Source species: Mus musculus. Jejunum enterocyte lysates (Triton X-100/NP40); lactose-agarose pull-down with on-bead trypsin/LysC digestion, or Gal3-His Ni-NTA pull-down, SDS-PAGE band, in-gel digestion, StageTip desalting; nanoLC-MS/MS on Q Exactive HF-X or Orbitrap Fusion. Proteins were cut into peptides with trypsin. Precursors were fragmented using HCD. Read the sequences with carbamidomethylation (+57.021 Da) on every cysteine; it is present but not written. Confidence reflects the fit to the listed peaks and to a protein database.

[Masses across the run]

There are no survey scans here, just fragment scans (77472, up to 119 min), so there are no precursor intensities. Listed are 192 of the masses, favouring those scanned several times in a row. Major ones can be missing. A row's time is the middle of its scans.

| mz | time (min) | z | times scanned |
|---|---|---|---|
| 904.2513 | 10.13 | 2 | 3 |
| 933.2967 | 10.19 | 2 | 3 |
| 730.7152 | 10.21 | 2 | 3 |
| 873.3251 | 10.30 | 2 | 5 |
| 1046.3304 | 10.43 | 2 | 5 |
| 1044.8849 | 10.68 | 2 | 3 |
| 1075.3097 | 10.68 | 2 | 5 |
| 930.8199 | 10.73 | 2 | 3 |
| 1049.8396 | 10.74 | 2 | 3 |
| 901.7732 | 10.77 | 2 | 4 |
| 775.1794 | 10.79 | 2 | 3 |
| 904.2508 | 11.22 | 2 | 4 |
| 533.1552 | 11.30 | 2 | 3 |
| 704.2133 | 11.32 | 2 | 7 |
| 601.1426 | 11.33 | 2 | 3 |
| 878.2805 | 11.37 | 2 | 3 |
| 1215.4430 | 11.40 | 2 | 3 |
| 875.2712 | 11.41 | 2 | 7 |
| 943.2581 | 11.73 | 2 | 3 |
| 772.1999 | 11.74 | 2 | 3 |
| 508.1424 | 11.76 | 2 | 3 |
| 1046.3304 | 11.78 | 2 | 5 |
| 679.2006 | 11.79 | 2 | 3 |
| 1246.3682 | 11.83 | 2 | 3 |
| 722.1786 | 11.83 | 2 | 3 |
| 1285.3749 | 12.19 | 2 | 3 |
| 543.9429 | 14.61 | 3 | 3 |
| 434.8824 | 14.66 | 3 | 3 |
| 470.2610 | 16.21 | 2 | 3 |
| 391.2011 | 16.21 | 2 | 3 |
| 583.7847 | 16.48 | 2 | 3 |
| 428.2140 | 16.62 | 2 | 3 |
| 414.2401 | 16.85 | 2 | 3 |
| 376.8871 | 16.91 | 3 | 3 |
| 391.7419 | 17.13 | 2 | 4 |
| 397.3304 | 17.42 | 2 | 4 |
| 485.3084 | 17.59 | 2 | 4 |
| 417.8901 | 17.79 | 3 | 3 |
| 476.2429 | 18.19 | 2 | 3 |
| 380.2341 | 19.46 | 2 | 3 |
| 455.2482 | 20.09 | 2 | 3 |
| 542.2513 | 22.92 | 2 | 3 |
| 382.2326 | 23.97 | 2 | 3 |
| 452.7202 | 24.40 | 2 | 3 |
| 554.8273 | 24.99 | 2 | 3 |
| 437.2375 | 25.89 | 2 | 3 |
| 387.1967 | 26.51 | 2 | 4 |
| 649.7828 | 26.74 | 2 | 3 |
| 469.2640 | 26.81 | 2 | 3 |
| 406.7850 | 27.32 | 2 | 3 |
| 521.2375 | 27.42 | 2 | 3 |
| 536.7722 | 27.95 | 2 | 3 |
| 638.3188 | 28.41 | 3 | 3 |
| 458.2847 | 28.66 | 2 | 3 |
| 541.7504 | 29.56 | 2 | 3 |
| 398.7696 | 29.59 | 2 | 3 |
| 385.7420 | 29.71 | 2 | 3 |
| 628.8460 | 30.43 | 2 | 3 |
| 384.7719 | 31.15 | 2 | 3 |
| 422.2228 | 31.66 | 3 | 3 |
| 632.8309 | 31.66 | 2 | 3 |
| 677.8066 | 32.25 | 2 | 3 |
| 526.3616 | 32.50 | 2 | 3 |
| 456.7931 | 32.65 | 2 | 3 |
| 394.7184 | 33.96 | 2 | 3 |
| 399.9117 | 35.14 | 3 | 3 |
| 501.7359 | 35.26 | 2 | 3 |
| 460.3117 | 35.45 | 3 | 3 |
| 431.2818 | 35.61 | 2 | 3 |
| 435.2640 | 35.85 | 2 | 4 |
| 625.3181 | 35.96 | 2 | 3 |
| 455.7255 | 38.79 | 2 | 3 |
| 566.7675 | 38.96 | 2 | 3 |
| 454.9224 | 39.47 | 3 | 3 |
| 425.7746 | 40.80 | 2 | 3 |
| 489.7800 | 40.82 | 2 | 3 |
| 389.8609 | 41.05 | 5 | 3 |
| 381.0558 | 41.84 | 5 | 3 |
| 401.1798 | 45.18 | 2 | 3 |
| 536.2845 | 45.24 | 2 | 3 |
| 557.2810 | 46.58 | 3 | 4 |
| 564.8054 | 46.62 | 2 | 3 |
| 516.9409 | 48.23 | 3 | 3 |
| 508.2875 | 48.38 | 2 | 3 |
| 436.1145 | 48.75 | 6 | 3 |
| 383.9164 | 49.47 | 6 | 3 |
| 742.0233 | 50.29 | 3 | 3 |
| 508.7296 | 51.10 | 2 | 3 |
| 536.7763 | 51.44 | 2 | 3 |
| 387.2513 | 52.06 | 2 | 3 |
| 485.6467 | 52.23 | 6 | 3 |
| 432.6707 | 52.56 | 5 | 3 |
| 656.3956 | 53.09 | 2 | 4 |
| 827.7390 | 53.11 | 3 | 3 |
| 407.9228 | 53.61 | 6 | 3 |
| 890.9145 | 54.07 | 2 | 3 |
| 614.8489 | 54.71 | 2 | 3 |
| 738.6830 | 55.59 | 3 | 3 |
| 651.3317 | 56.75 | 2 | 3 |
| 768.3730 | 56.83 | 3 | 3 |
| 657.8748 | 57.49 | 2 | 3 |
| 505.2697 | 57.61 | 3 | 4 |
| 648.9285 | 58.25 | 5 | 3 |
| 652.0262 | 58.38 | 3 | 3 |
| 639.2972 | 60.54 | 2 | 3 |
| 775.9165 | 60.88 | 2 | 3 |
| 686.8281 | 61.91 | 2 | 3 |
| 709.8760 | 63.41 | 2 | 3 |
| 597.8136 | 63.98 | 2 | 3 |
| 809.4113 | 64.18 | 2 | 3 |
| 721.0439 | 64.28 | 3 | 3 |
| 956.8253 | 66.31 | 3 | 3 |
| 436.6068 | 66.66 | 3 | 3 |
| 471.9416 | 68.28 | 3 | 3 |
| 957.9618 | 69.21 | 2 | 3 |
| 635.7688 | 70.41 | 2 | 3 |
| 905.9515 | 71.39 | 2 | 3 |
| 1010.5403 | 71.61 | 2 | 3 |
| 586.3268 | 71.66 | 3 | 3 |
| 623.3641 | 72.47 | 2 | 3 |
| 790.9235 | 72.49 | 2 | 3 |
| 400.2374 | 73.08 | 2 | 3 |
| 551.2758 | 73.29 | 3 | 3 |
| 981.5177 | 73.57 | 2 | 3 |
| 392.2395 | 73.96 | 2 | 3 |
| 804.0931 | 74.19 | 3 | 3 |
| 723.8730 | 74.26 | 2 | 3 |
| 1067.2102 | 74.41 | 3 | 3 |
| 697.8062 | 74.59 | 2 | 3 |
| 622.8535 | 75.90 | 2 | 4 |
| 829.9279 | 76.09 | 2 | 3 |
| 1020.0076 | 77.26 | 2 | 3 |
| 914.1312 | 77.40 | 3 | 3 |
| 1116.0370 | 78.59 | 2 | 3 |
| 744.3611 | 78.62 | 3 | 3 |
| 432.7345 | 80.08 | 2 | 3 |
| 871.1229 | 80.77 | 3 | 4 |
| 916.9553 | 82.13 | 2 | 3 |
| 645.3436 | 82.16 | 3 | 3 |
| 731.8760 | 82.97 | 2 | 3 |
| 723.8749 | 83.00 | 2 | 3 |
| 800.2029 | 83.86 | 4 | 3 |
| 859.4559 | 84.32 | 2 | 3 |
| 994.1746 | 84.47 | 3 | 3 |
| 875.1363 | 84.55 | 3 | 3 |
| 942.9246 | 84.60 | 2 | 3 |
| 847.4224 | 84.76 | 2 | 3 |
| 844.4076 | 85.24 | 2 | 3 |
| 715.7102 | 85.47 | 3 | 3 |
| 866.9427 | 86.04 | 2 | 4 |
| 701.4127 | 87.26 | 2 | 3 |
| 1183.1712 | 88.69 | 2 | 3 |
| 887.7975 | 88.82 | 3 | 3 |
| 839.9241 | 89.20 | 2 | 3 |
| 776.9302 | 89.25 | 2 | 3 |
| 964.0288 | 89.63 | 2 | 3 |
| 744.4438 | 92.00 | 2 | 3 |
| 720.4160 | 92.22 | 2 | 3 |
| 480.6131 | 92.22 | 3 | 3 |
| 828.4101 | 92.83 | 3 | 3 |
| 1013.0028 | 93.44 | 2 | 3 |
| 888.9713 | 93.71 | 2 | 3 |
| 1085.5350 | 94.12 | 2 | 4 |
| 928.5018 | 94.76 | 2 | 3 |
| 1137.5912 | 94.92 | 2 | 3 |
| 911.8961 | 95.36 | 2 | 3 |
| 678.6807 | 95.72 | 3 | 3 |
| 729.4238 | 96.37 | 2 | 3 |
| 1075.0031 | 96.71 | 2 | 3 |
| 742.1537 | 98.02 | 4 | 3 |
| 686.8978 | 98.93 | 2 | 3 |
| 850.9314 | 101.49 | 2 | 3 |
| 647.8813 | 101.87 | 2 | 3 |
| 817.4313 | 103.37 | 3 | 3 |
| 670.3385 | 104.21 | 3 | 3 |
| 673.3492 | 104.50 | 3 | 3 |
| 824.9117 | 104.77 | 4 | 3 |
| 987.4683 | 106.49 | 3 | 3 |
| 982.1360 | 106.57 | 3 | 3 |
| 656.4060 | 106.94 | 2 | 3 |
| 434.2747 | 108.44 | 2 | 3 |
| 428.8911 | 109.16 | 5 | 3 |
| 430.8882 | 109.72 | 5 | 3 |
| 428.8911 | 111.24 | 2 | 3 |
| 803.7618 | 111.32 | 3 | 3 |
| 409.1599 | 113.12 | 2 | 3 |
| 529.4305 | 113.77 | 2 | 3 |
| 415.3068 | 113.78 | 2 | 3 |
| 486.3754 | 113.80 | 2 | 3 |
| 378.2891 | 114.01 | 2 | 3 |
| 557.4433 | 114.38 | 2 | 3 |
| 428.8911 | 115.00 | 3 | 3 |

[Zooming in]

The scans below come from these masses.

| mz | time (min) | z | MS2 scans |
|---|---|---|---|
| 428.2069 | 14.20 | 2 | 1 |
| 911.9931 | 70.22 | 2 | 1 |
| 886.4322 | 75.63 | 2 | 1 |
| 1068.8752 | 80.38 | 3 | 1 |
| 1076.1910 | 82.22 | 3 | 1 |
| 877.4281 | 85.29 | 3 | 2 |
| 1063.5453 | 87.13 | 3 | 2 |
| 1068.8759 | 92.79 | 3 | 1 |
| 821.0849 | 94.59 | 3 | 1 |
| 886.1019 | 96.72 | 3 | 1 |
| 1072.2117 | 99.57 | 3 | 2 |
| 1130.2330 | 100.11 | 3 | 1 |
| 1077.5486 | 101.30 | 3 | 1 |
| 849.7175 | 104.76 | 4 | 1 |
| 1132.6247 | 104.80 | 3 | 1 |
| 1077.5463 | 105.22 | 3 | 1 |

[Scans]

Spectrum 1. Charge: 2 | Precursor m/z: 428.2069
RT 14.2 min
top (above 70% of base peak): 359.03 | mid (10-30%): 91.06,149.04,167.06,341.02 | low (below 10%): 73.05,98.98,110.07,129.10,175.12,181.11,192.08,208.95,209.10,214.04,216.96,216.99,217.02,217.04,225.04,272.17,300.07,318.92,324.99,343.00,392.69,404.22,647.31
Peptide candidates:
1. AHQDTQR (fairly high)
Peak annotations: 110.07 imm H; 175.12 y1; 181.11 a2; 209.10 b2; 392.69 y6^2; 404.22 y3; 647.31 y5

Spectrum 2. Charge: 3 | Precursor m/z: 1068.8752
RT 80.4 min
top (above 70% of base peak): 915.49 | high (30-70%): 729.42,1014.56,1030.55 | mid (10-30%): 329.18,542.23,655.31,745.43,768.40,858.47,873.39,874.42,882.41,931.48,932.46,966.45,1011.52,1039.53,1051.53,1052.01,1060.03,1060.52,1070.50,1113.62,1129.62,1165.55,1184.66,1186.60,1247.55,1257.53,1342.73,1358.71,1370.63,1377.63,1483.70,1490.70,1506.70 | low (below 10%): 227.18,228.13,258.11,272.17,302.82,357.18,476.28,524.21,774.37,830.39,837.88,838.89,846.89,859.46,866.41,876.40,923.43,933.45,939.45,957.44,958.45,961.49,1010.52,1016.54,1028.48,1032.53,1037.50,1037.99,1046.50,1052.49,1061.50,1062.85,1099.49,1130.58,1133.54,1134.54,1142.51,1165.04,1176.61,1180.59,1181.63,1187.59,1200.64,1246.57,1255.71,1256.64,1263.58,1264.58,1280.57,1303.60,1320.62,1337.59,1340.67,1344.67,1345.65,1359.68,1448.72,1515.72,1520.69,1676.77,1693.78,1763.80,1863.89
Peptide candidates: not identified

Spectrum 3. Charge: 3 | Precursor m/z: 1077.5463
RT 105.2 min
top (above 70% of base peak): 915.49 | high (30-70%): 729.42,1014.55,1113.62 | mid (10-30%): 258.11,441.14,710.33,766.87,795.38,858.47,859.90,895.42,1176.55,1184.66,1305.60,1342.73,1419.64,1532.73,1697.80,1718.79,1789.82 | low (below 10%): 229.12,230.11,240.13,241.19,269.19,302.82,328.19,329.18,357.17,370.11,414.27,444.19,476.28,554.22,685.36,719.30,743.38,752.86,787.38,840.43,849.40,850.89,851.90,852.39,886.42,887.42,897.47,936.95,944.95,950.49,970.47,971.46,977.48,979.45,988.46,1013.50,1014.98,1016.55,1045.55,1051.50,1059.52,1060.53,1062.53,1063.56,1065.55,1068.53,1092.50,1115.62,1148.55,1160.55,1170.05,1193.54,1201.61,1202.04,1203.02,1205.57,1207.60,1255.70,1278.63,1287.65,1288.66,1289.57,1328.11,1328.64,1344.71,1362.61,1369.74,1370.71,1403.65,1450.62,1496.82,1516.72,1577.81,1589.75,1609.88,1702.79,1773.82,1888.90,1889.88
Peptide candidates:
1. [Acetyl]-ILTVEDHYYEGGIGEAVSAAVVGEPGVTVTR (very low)
Peak annotations: 229.12 VE internal; 230.11 SAA internal; 241.19 a2; 258.11 GEA internal; 269.19 b2; 329.18 AVSA internal; 357.17 EGGI internal; 476.28 y4; 710.33 b12^2; 729.42 y7; 766.87 b13^2; 795.38 b14^2; 850.89 b15-H2O^2; 858.47 y8; 859.90 b15^2; 886.42 b16-H2O^2; 895.42 b16^2; 915.49 y9; 944.95 b17^2; 979.45 b18-H2O^2; 988.46 b18^2; 1013.50 b8; 1014.55 y10; 1014.98 b19-H2O^2; 1113.62 y11; 1176.55 b9; 1184.66 y12; 1255.70 y13; 1305.60 b10; 1328.64 b26^2; 1342.73 y14; 1362.61 b11; 1419.64 b12; 1532.73 b13; 1589.75 b14; 1718.79 b15; 1789.82 b16; 1888.90 b17

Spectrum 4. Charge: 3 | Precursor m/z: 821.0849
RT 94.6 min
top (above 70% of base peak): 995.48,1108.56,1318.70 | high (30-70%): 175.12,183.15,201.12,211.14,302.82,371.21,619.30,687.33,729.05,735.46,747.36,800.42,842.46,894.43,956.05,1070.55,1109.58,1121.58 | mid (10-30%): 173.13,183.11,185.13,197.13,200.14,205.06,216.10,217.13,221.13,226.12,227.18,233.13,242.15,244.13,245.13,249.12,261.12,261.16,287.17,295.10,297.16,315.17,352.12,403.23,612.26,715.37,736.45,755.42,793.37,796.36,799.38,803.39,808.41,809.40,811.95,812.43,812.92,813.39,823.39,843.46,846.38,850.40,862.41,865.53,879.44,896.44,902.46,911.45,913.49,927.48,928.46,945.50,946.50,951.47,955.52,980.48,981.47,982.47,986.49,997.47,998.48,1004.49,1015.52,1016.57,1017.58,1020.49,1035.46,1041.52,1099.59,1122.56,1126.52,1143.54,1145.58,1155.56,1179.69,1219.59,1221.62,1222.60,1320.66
Peptide candidates:
1. ALWLSDNQSQPLLTFQTDIDR (high)
Peak annotations: 175.12 y1; 185.13 b2; 371.21 b3; 403.23 y3; 619.30 y5; 715.37 y12-NH3^2; 747.36 y6; 879.44 y15-H2O^2; 894.43 y7; 928.46 b8; 980.48 y17-H2O^2; 995.48 y8; 997.47 b9-H2O; 1108.56 y9; 1126.52 b10-NH3; 1143.54 b10; 1318.70 y11

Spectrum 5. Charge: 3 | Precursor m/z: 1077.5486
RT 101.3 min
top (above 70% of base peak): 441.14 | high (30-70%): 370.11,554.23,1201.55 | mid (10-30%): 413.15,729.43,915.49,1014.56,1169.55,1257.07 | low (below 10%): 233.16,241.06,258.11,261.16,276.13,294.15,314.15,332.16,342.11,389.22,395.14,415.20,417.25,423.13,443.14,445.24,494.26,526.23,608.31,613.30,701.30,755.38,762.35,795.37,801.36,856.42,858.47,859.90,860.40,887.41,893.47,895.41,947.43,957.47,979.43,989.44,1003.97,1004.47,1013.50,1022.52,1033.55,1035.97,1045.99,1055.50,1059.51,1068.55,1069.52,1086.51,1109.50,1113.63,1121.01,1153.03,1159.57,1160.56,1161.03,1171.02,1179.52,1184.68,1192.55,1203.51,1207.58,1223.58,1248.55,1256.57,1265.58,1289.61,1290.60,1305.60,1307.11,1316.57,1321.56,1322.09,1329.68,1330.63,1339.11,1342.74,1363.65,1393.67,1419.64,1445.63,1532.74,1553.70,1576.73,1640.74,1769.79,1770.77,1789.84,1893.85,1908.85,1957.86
Peptide candidates:
1. [Acetyl]-ILTVEDHYYEGGIGEAVSAAVVGEPGVTVTR (very low)
Peak annotations: 729.43 y7; 795.37 b14^2; 858.47 y8; 859.90 b15^2; 860.40 b15^2 isotope; 895.41 b16^2; 915.49 y9; 1013.50 b8; 1014.56 y10; 1059.51 b20^2; 1113.63 y11; 1184.68 y12; 1305.60 b10; 1342.74 y14; 1419.64 b12; 1532.74 b13; 1789.84 b16

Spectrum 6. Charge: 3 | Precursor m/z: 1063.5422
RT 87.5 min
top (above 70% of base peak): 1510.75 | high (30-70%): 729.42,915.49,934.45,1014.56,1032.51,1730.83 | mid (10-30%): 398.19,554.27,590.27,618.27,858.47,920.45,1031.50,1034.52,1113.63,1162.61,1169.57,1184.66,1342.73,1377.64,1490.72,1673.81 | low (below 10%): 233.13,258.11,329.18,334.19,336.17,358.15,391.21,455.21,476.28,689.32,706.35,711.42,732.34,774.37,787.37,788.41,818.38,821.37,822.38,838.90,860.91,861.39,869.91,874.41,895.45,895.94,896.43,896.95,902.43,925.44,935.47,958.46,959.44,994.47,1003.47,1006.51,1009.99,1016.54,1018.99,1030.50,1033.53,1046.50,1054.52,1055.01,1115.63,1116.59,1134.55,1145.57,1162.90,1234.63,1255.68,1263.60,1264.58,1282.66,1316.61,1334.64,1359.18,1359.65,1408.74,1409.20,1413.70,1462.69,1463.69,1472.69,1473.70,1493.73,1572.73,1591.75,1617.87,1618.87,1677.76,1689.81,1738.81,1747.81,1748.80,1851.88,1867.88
Peptide candidates:
1. ILTVEDHYYEGGIGEAVSAAVVGEPGVTVTR (high)
Peak annotations: 258.11 GEA internal; 329.18 AVSA internal; 476.28 y4; 689.32 b12^2; 711.42 y7-H2O; 729.42 y7; 774.37 b14^2; 838.90 b15^2; 858.47 y8; 874.41 b16^2; 915.49 y9; 958.46 b18-H2O^2; 1014.56 y10; 1113.63 y11; 1134.55 b9; 1184.66 y12; 1255.68 y13; 1263.60 b10; 1342.73 y14; 1359.65 b12-H2O; 1377.64 b12; 1472.69 b13-H2O; 1473.70 b13-H2O isotope; 1490.72 b13; 1747.81 b16; 1748.80 b16 isotope
Probably mixed in: M[Oxidation]IHGYPMIYAFALNWER/2 at m/z 1064.52, with 398.19 b3; 455.21 b4; 618.27 b5; 788.41 y6; 935.47 y7; 959.44 b8; 1006.51 y8; 1169.57 y9; 1282.66 y10; 1413.70 y11; 1510.75 y12; 1673.81 y13; 1730.83 y14

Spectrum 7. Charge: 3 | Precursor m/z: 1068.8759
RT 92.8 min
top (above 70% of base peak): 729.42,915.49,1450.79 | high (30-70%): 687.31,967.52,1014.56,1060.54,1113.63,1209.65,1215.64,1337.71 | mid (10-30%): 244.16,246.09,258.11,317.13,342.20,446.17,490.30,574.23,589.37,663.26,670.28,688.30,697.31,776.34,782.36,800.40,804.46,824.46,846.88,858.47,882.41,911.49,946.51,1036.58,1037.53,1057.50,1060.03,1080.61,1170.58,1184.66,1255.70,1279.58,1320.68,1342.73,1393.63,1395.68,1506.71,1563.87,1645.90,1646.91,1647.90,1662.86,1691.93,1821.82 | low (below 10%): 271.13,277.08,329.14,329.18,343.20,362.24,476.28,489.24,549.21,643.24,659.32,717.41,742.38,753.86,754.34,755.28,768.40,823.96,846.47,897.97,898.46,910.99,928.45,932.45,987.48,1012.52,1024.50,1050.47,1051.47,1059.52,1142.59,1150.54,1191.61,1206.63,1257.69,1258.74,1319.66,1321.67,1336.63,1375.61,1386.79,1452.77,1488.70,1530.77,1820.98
Against scan 6, this peptide measures about 16.00 Da heavier. Recurring here: that scan's y7, y8, y9, y10, y11, y12, y13 and y14. Shifted by that mass, divided by the ion's charge: scan 6's b9 to 1150.54, b10 to 1279.58, b12 to 1393.63, b12^2 to 697.31, b13 to 1506.71.
Peptide candidates:
1. ILTVEDH[Oxidation]YYEGGIGEAVSAAVVGEPGVTVTR (medium)
Peak annotations: 258.11 GEA internal; 329.18 AVSA internal; 476.28 y4; 688.30 b12-H2O^2; 697.31 b12^2; 729.42 y7; 753.86 b13^2; 782.36 b14^2; 846.88 b15^2; 858.47 y8; 882.41 b16^2; 897.97 y19-NH3^2; 898.46 y9-NH3; 915.49 y9; 987.48 b8; 1014.56 y10; 1113.63 y11; 1150.54 b9; 1184.66 y12; 1255.70 y13; 1279.58 b10; 1342.73 y14; 1375.61 b12-H2O; 1393.63 b12; 1488.70 b13-H2O; 1506.71 b13

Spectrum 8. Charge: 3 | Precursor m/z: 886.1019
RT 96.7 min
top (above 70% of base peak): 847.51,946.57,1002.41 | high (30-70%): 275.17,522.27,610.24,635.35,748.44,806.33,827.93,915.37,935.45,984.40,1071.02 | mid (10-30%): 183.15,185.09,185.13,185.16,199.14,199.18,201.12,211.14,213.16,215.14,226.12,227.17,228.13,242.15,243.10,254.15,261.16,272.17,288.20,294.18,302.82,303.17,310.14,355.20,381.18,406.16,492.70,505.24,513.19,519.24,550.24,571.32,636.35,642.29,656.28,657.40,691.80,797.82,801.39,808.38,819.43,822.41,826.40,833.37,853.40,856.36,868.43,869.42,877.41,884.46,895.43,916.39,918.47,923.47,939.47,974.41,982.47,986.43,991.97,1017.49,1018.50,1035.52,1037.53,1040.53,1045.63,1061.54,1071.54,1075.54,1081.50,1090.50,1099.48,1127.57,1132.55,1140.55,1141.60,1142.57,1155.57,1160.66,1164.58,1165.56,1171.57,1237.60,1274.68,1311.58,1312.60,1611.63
Peptide candidates:
1. [Delta:H(2)C(2)]-IYSHDGTDSPPDANDVVVILNNFK (low)
Peak annotations: 185.09 SP internal; 185.16 VI-CO internal; 199.14 VV internal; 199.18 IL-CO internal; 213.16 VI internal; 227.17 IL internal; 228.13 LN internal; 275.17 a2; 294.18 y2; 303.17 b2; 310.14 PPD internal; 381.18 PPDA internal; 492.70 b9-H2O^2; 505.24 y4-NH3; 513.19 PDAND internal; 522.27 y4; 550.24 b10^2; 610.24 PPDAND internal; 635.35 y5; 642.29 b5; 656.28 b12^2; 691.80 b13^2; 748.44 y6; 797.82 b15-NH3^2; 806.33 b15^2; 819.43 y15-NH3^2; 827.93 y15^2; 847.51 y7; 915.37 b8; 946.57 y8; 974.41 a9; 984.40 b9-H2O; 1002.41 b9; 1045.63 y9; 1099.48 b10; 1160.66 y10; 1611.63 b15

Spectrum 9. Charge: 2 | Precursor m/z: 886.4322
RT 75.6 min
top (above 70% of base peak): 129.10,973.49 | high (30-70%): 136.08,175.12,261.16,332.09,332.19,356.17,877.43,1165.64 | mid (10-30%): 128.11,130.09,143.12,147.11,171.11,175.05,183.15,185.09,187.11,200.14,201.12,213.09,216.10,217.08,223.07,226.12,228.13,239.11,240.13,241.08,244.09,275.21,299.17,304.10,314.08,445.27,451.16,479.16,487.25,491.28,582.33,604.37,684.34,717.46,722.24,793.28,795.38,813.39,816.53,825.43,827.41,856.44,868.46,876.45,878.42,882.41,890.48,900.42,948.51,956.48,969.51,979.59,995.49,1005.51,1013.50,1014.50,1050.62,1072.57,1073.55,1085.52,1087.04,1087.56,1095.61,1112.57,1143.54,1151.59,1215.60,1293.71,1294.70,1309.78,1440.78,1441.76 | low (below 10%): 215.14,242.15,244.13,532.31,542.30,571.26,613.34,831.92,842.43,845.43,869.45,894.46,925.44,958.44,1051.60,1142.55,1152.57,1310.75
Peptide candidates:
1. [Acetyl]-CEFQDAYVLLSEKK (fairly high)
Peak annotations: 129.10 y1-H2O; 130.09 y1-NH3; 136.08 imm Y; 147.11 y1; 175.05 a1; 275.21 y2; 304.10 a2; 314.08 b2-H2O; 332.09 b2; 451.16 a3; 479.16 b3; 491.28 y4; 604.37 y5; 717.46 y6; 722.24 b5; 793.28 b6; 813.39 b13^2; 816.53 y7; 877.43 p-H2O^2; 979.59 y8; 1050.62 y9; 1165.64 y10; 1293.71 y11; 1440.78 y12

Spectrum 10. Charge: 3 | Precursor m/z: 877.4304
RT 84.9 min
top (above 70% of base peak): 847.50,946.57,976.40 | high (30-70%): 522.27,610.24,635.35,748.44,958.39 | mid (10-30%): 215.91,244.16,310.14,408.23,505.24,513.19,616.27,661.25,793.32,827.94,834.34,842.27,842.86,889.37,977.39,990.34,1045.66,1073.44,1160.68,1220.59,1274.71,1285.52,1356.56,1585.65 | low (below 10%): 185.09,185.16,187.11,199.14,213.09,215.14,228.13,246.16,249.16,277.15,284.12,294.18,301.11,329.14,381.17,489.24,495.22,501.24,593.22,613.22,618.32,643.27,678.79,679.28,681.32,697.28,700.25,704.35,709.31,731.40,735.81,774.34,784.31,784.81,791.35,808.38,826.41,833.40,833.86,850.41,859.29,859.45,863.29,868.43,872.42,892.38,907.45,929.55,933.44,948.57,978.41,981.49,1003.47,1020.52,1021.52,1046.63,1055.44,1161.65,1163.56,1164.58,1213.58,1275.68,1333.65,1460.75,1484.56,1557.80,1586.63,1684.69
Peptide candidates:
1. IYSHDGTDSPPDANDVVVILNNFK (high)
Peak annotations: 185.09 SP internal; 199.14 VV internal; 213.09 PD internal; 228.13 LN internal; 249.16 a2; 277.15 b2; 284.12 PDA internal; 294.18 y2; 301.11 DAN internal; 310.14 PPD internal; 329.14 NDV internal; 381.17 PPDA internal; 408.23 y3; 489.24 LNNF internal; 495.22 PPDAN internal; 501.24 b4; 505.24 y4-NH3; 513.19 PDAND internal; 522.27 y4; 610.24 PPDAND internal; 616.27 b5; 618.32 y5-NH3; 635.35 y5; 643.27 b12^2; 678.79 b13^2; 731.40 y6-NH3; 735.81 b14^2; 748.44 y6; 774.34 b7; 784.31 b15-H2O^2; 784.81 b15-NH3^2; 793.32 b15^2; 827.94 y15^2; 833.86 b16-H2O^2; 834.34 b16-NH3^2; 842.86 b16^2; 847.50 y7; 889.37 b8; 892.38 b17^2; 929.55 y8-NH3; 946.57 y8; 958.39 b9-H2O; 976.40 b9; 1045.66 y9; 1055.44 b10-H2O; 1073.44 b10; 1160.68 y10; 1274.71 y11; 1285.52 b12; 1356.56 b13; 1460.75 y13; 1557.80 y14; 1585.65 b15; 1684.69 b16

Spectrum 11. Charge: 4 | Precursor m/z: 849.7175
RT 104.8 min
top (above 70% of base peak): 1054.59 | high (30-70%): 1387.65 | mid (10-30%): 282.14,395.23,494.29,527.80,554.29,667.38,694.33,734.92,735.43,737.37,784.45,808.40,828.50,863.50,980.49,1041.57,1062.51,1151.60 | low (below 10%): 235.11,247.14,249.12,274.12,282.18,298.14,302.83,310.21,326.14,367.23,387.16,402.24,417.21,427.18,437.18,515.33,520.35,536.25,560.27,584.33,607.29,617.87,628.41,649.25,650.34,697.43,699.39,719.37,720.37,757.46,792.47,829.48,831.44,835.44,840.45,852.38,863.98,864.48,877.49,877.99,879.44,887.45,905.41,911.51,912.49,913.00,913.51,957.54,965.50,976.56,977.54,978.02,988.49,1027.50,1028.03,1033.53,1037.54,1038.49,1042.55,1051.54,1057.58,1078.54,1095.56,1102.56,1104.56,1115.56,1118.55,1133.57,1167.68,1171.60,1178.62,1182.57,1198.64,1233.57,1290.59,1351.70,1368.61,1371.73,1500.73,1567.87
Peptide candidates:
1. FVLSKGHAAPILYAVWAEAGFLPEAELLNLR (high)
Peak annotations: 247.14 b2; 298.14 PEA internal; 387.16 WAE internal; 402.24 y3; 427.18 PEAE internal; 515.33 y4; 527.80 y9^2; 584.33 y10^2; 617.87 b12^2; 628.41 y5; 699.39 b13^2; 734.92 b14^2; 757.46 y6; 784.45 b15^2; 828.50 y7; 877.49 b16^2; 877.99 b16^2 isotope; 911.51 b9; 913.00 b17^2; 957.54 y8; 977.54 b18^2; 1041.57 b20^2; 1054.59 y9; 1167.68 y10

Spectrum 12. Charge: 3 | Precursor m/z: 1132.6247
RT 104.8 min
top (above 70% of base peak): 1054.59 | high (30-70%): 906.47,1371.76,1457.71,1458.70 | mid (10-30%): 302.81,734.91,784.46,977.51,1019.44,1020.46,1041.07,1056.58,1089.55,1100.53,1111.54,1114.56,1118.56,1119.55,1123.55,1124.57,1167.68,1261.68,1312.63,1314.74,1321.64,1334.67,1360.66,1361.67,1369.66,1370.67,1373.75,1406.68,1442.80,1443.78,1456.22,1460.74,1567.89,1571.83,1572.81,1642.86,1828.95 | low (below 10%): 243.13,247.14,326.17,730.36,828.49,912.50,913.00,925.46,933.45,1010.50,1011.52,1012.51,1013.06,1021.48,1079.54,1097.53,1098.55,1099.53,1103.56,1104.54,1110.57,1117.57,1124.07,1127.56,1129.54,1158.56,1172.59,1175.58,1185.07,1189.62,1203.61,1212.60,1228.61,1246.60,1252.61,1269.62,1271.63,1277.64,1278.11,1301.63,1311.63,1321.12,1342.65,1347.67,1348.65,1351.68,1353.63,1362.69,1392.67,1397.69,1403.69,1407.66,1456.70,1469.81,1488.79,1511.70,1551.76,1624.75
The same neutral mass as scan 11, at another charge and at about the same time. Recurring here: scan 11's b2, b14^2, b15^2, b17^2, y7, y9 and y10.
Peptide candidates:
1. FVLSKGHAAPILYAVWAEAGFLPEAELLNLR (fairly high)
Peak annotations: 247.14 b2; 734.91 b14^2; 784.46 b15^2; 828.49 y7; 906.47 y16-NH3^2; 913.00 b17^2; 1013.06 b19^2; 1054.59 y9; 1167.68 y10; 1314.74 y11; 1371.76 y12; 1373.75 y25-H2O^2; 1442.80 y13; 1488.79 b28-H2O^2; 1567.89 b15; 1571.83 y14; 1642.86 y15; 1828.95 y16

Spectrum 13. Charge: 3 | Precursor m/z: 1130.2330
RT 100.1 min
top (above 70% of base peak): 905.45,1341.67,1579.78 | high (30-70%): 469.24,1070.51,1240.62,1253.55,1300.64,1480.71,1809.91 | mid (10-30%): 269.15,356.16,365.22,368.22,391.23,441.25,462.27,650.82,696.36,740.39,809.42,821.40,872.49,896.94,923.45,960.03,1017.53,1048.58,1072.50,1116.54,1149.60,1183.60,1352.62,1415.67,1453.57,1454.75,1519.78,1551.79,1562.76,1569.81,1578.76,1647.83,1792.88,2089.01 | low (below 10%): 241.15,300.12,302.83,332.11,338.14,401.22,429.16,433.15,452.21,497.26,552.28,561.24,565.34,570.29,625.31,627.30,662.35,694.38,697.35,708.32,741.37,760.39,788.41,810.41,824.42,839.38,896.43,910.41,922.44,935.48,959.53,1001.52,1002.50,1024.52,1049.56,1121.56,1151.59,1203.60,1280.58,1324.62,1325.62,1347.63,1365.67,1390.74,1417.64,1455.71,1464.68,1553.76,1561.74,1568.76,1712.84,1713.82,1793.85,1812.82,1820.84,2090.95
Peptide candidates:
1. KVPGFVCFLTSEDVPGSNITGIFNDETVFAK (high)
Peak annotations: 332.11 SED internal; 356.16 PGSN internal; 365.22 y3; 401.22 VPGF internal; 433.15 TSED internal; 469.24 PGSNI internal; 565.34 y5; 570.29 PGSNIT internal; 694.38 y6; 708.32 PGFVCF internal; 788.41 b7; 896.43 y17-H2O^2; 896.94 y17-NH3^2; 905.45 y17^2; 923.45 y8; 935.48 b8; 1024.52 b19^2; 1048.58 b9; 1070.51 y9; 1149.60 b10; 1183.60 y10; 1240.62 y11; 1324.62 y12-NH3; 1325.62 y12-NH3 isotope; 1341.67 y12; 1365.67 b12; 1454.75 y13; 1480.71 b13; 1551.79 a14; 1562.76 b14-NH3; 1579.78 b14; 1712.84 y16; 1792.88 y17-NH3; 1809.91 y17

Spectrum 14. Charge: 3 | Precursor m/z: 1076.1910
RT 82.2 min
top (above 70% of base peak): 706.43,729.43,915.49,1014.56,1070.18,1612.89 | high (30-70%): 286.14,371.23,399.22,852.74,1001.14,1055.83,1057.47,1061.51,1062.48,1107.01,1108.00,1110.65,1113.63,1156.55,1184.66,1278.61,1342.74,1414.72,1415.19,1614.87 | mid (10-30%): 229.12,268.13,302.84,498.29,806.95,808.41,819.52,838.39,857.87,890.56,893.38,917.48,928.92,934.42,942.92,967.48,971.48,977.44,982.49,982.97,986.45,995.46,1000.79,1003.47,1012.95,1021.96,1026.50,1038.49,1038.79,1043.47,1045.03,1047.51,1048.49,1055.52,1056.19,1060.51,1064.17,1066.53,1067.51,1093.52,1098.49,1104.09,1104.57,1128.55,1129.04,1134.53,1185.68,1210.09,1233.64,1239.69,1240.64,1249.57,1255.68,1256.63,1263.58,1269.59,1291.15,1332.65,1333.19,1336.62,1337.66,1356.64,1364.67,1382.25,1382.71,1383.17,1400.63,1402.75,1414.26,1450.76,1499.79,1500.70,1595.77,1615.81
Against scan 6, the neutral mass is about 37.95 Da heavier. Shared peaks include scan 6's b10, y7, y9, y10, y11, y12, y13 and y14. Shifted by that mass, divided by the ion's charge: that scan's b15^2 to 857.87, b16^2 to 893.38.
Peptide candidates:
1. ILTVEDHYYEGGIGEAVSAAVVGEPGVTVTR and a calcium ion in place of two protons (+37.947 Da), position not fixed by the fragments (fairly high)
Peak annotations: 268.13 VGE-H2O internal; 286.14 VGE internal; 729.43 y7; 808.41 b7; 857.87 b15^2; 893.38 b16^2; 915.49 y9; 942.92 b17^2; 971.48 b8; 977.44 b18-H2O^2; 982.49 y21^2; 986.45 b18^2; 1012.95 b19-H2O^2; 1014.56 y10; 1021.96 b19^2; 1038.49 y22-NH3^2; 1057.47 b20^2; 1070.18 p-H2O^3; 1107.01 b21^2; 1113.63 y11; 1128.55 y23^2; 1134.53 b9; 1156.55 b22^2; 1184.66 y12; 1210.09 y24^2; 1249.57 b24^2; 1255.68 y13; 1263.58 b10; 1269.59 y25-H2O^2; 1278.61 y25^2; 1342.74 y14; 1400.63 y27^2; 1500.70 y29^2

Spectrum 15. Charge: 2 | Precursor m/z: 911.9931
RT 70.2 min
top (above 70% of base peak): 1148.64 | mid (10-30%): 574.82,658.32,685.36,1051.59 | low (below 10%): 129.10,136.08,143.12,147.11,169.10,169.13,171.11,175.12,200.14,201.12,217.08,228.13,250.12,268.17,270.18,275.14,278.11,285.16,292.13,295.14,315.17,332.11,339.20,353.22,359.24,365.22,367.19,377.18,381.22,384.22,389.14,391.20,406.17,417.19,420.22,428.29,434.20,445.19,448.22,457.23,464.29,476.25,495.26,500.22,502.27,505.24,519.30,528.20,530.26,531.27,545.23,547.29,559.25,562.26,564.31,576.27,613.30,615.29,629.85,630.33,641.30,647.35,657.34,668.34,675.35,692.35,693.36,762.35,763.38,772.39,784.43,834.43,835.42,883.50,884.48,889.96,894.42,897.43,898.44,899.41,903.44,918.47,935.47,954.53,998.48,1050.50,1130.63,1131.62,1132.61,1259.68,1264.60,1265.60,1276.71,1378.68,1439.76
Peptide candidates:
1. VGINYQPPAVVPGGDLAR (high)
Peak annotations: 129.10 a2; 136.08 imm Y; 143.12 GI-CO internal; 169.10 PA internal; 171.11 GI internal; 175.12 y1; 200.14 IN-CO internal; 228.13 IN internal; 250.12 NY-CO internal; 268.17 PAV internal; 270.18 b3; 278.11 NY internal; 285.16 GIN internal; 292.13 YQ internal; 353.22 VVPG internal; 359.24 y3; 365.22 PPAV internal; 384.22 b4; 391.20 INY internal; 406.17 NYQ internal; 448.22 GINY internal; 464.29 PPAVV internal; 530.26 b5-NH3; 547.29 b5; 574.82 y12^2; 629.85 y13-H2O^2; 647.35 a6; 658.32 b6-NH3; 668.34 y7-NH3; 675.35 b6; 685.36 y7; 772.39 b7; 784.43 y8; 883.50 y9; 954.53 y10; 1051.59 y11; 1130.63 y12-H2O; 1131.62 y12-NH3; 1148.64 y12; 1259.68 y13-NH3; 1276.71 y13; 1439.76 y14
Probably mixed in: SEDLLDVDTAAGGFQQR/2 at m/z 911.43, with 217.08 b2; 332.11 b3; 692.35 y6; 763.38 y7; 935.47 y9; 1050.50 y10; 1264.60 y12

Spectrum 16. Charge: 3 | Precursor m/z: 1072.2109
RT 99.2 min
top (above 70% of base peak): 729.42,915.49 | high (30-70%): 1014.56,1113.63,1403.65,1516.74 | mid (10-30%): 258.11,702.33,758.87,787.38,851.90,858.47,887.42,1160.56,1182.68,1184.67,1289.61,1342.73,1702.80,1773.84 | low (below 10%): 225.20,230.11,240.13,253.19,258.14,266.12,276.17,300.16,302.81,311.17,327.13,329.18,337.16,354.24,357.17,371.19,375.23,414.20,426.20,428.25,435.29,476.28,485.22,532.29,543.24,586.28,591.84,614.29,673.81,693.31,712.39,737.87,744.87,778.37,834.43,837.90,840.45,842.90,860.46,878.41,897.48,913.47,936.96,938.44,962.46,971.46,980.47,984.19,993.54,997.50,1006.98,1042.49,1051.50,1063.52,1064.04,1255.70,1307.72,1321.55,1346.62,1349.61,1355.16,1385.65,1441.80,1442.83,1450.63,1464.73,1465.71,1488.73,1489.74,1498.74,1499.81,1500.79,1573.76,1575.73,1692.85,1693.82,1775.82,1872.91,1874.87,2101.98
Compared with scan 6, the neutral mass is about 26.01 Da heavier. Recurring here: scan 6's y7, y8, y9, y10, y11, y12, y13 and y14. Moved by the same mass, divided by the ion's charge: scan 6's b9 to 1160.56, b10 to 1289.61, b12 to 1403.65, b12^2 to 702.33, b13 to 1516.74.
Peptide candidates:
1. [Delta:H(2)C(2)]-ILTVEDHYYEGGIGEAVSAAVVGEPGVTVTR (low)
Peak annotations: 225.20 a2; 230.11 SAA internal; 240.13 AVS-H2O internal; 253.19 b2; 258.11 GEA internal; 258.14 AVS internal; 276.17 y2; 300.16 IGE internal; 329.18 AVSA internal; 354.24 b3; 357.17 EGGI internal; 371.19 IGEA internal; 375.23 y3; 435.29 b4-H2O; 476.28 y4; 673.81 b11^2; 702.33 b12^2; 712.39 y7-NH3; 729.42 y7; 758.87 b13^2; 778.37 b14-H2O^2; 787.38 b14^2; 834.43 b7; 842.90 b15-H2O^2; 851.90 b15^2; 858.47 y8; 878.41 b16-H2O^2; 887.42 b16^2; 897.48 y9-H2O; 915.49 y9; 936.96 b17^2; 971.46 b18-H2O^2; 980.47 b18^2; 997.50 b8; 1006.98 b19-H2O^2; 1014.56 y10; 1042.49 b20-H2O^2; 1113.63 y11; 1160.56 b9; 1184.67 y12; 1255.70 y13; 1289.61 b10; 1342.73 y14; 1346.62 b11; 1403.65 b12; 1441.80 y15; 1488.73 a13; 1489.74 a13 isotope; 1516.74 b13; 1573.76 b14; 1702.80 b15; 1773.84 b16; 1872.91 b17

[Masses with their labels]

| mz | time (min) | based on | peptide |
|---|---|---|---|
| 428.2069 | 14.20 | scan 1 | AHQDTQR |
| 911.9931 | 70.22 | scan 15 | VGINYQPPAVVPGGDLAR |
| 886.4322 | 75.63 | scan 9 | [Acetyl]-CEFQDAYVLLSEKK |
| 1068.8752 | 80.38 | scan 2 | unknown |
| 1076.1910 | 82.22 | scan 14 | ILTVEDHYYEGGIGEAVSAAVVGEPGVTVTR with a calcium ion in place of two protons (+37.947 Da); the site is not settled |
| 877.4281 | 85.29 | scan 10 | IYSHDGTDSPPDANDVVVILNNFK |
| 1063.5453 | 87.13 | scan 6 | ILTVEDHYYEGGIGEAVSAAVVGEPGVTVTR |
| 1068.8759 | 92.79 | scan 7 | ILTVEDH[Oxidation]YYEGGIGEAVSAAVVGEPGVTVTR (uncertain) |
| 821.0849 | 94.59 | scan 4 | ALWLSDNQSQPLLTFQTDIDR |
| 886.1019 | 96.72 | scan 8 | [Delta:H(2)C(2)]-IYSHDGTDSPPDANDVVVILNNFK (uncertain) |
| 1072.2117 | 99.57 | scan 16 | [Delta:H(2)C(2)]-ILTVEDHYYEGGIGEAVSAAVVGEPGVTVTR (uncertain) |
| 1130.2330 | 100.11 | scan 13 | KVPGFVCFLTSEDVPGSNITGIFNDETVFAK |
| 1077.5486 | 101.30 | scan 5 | [Acetyl]-ILTVEDHYYEGGIGEAVSAAVVGEPGVTVTR (only a guess) |
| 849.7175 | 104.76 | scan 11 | FVLSKGHAAPILYAVWAEAGFLPEAELLNLR |
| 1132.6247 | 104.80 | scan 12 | FVLSKGHAAPILYAVWAEAGFLPEAELLNLR |
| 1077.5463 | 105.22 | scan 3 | [Acetyl]-ILTVEDHYYEGGIGEAVSAAVVGEPGVTVTR (only a guess) |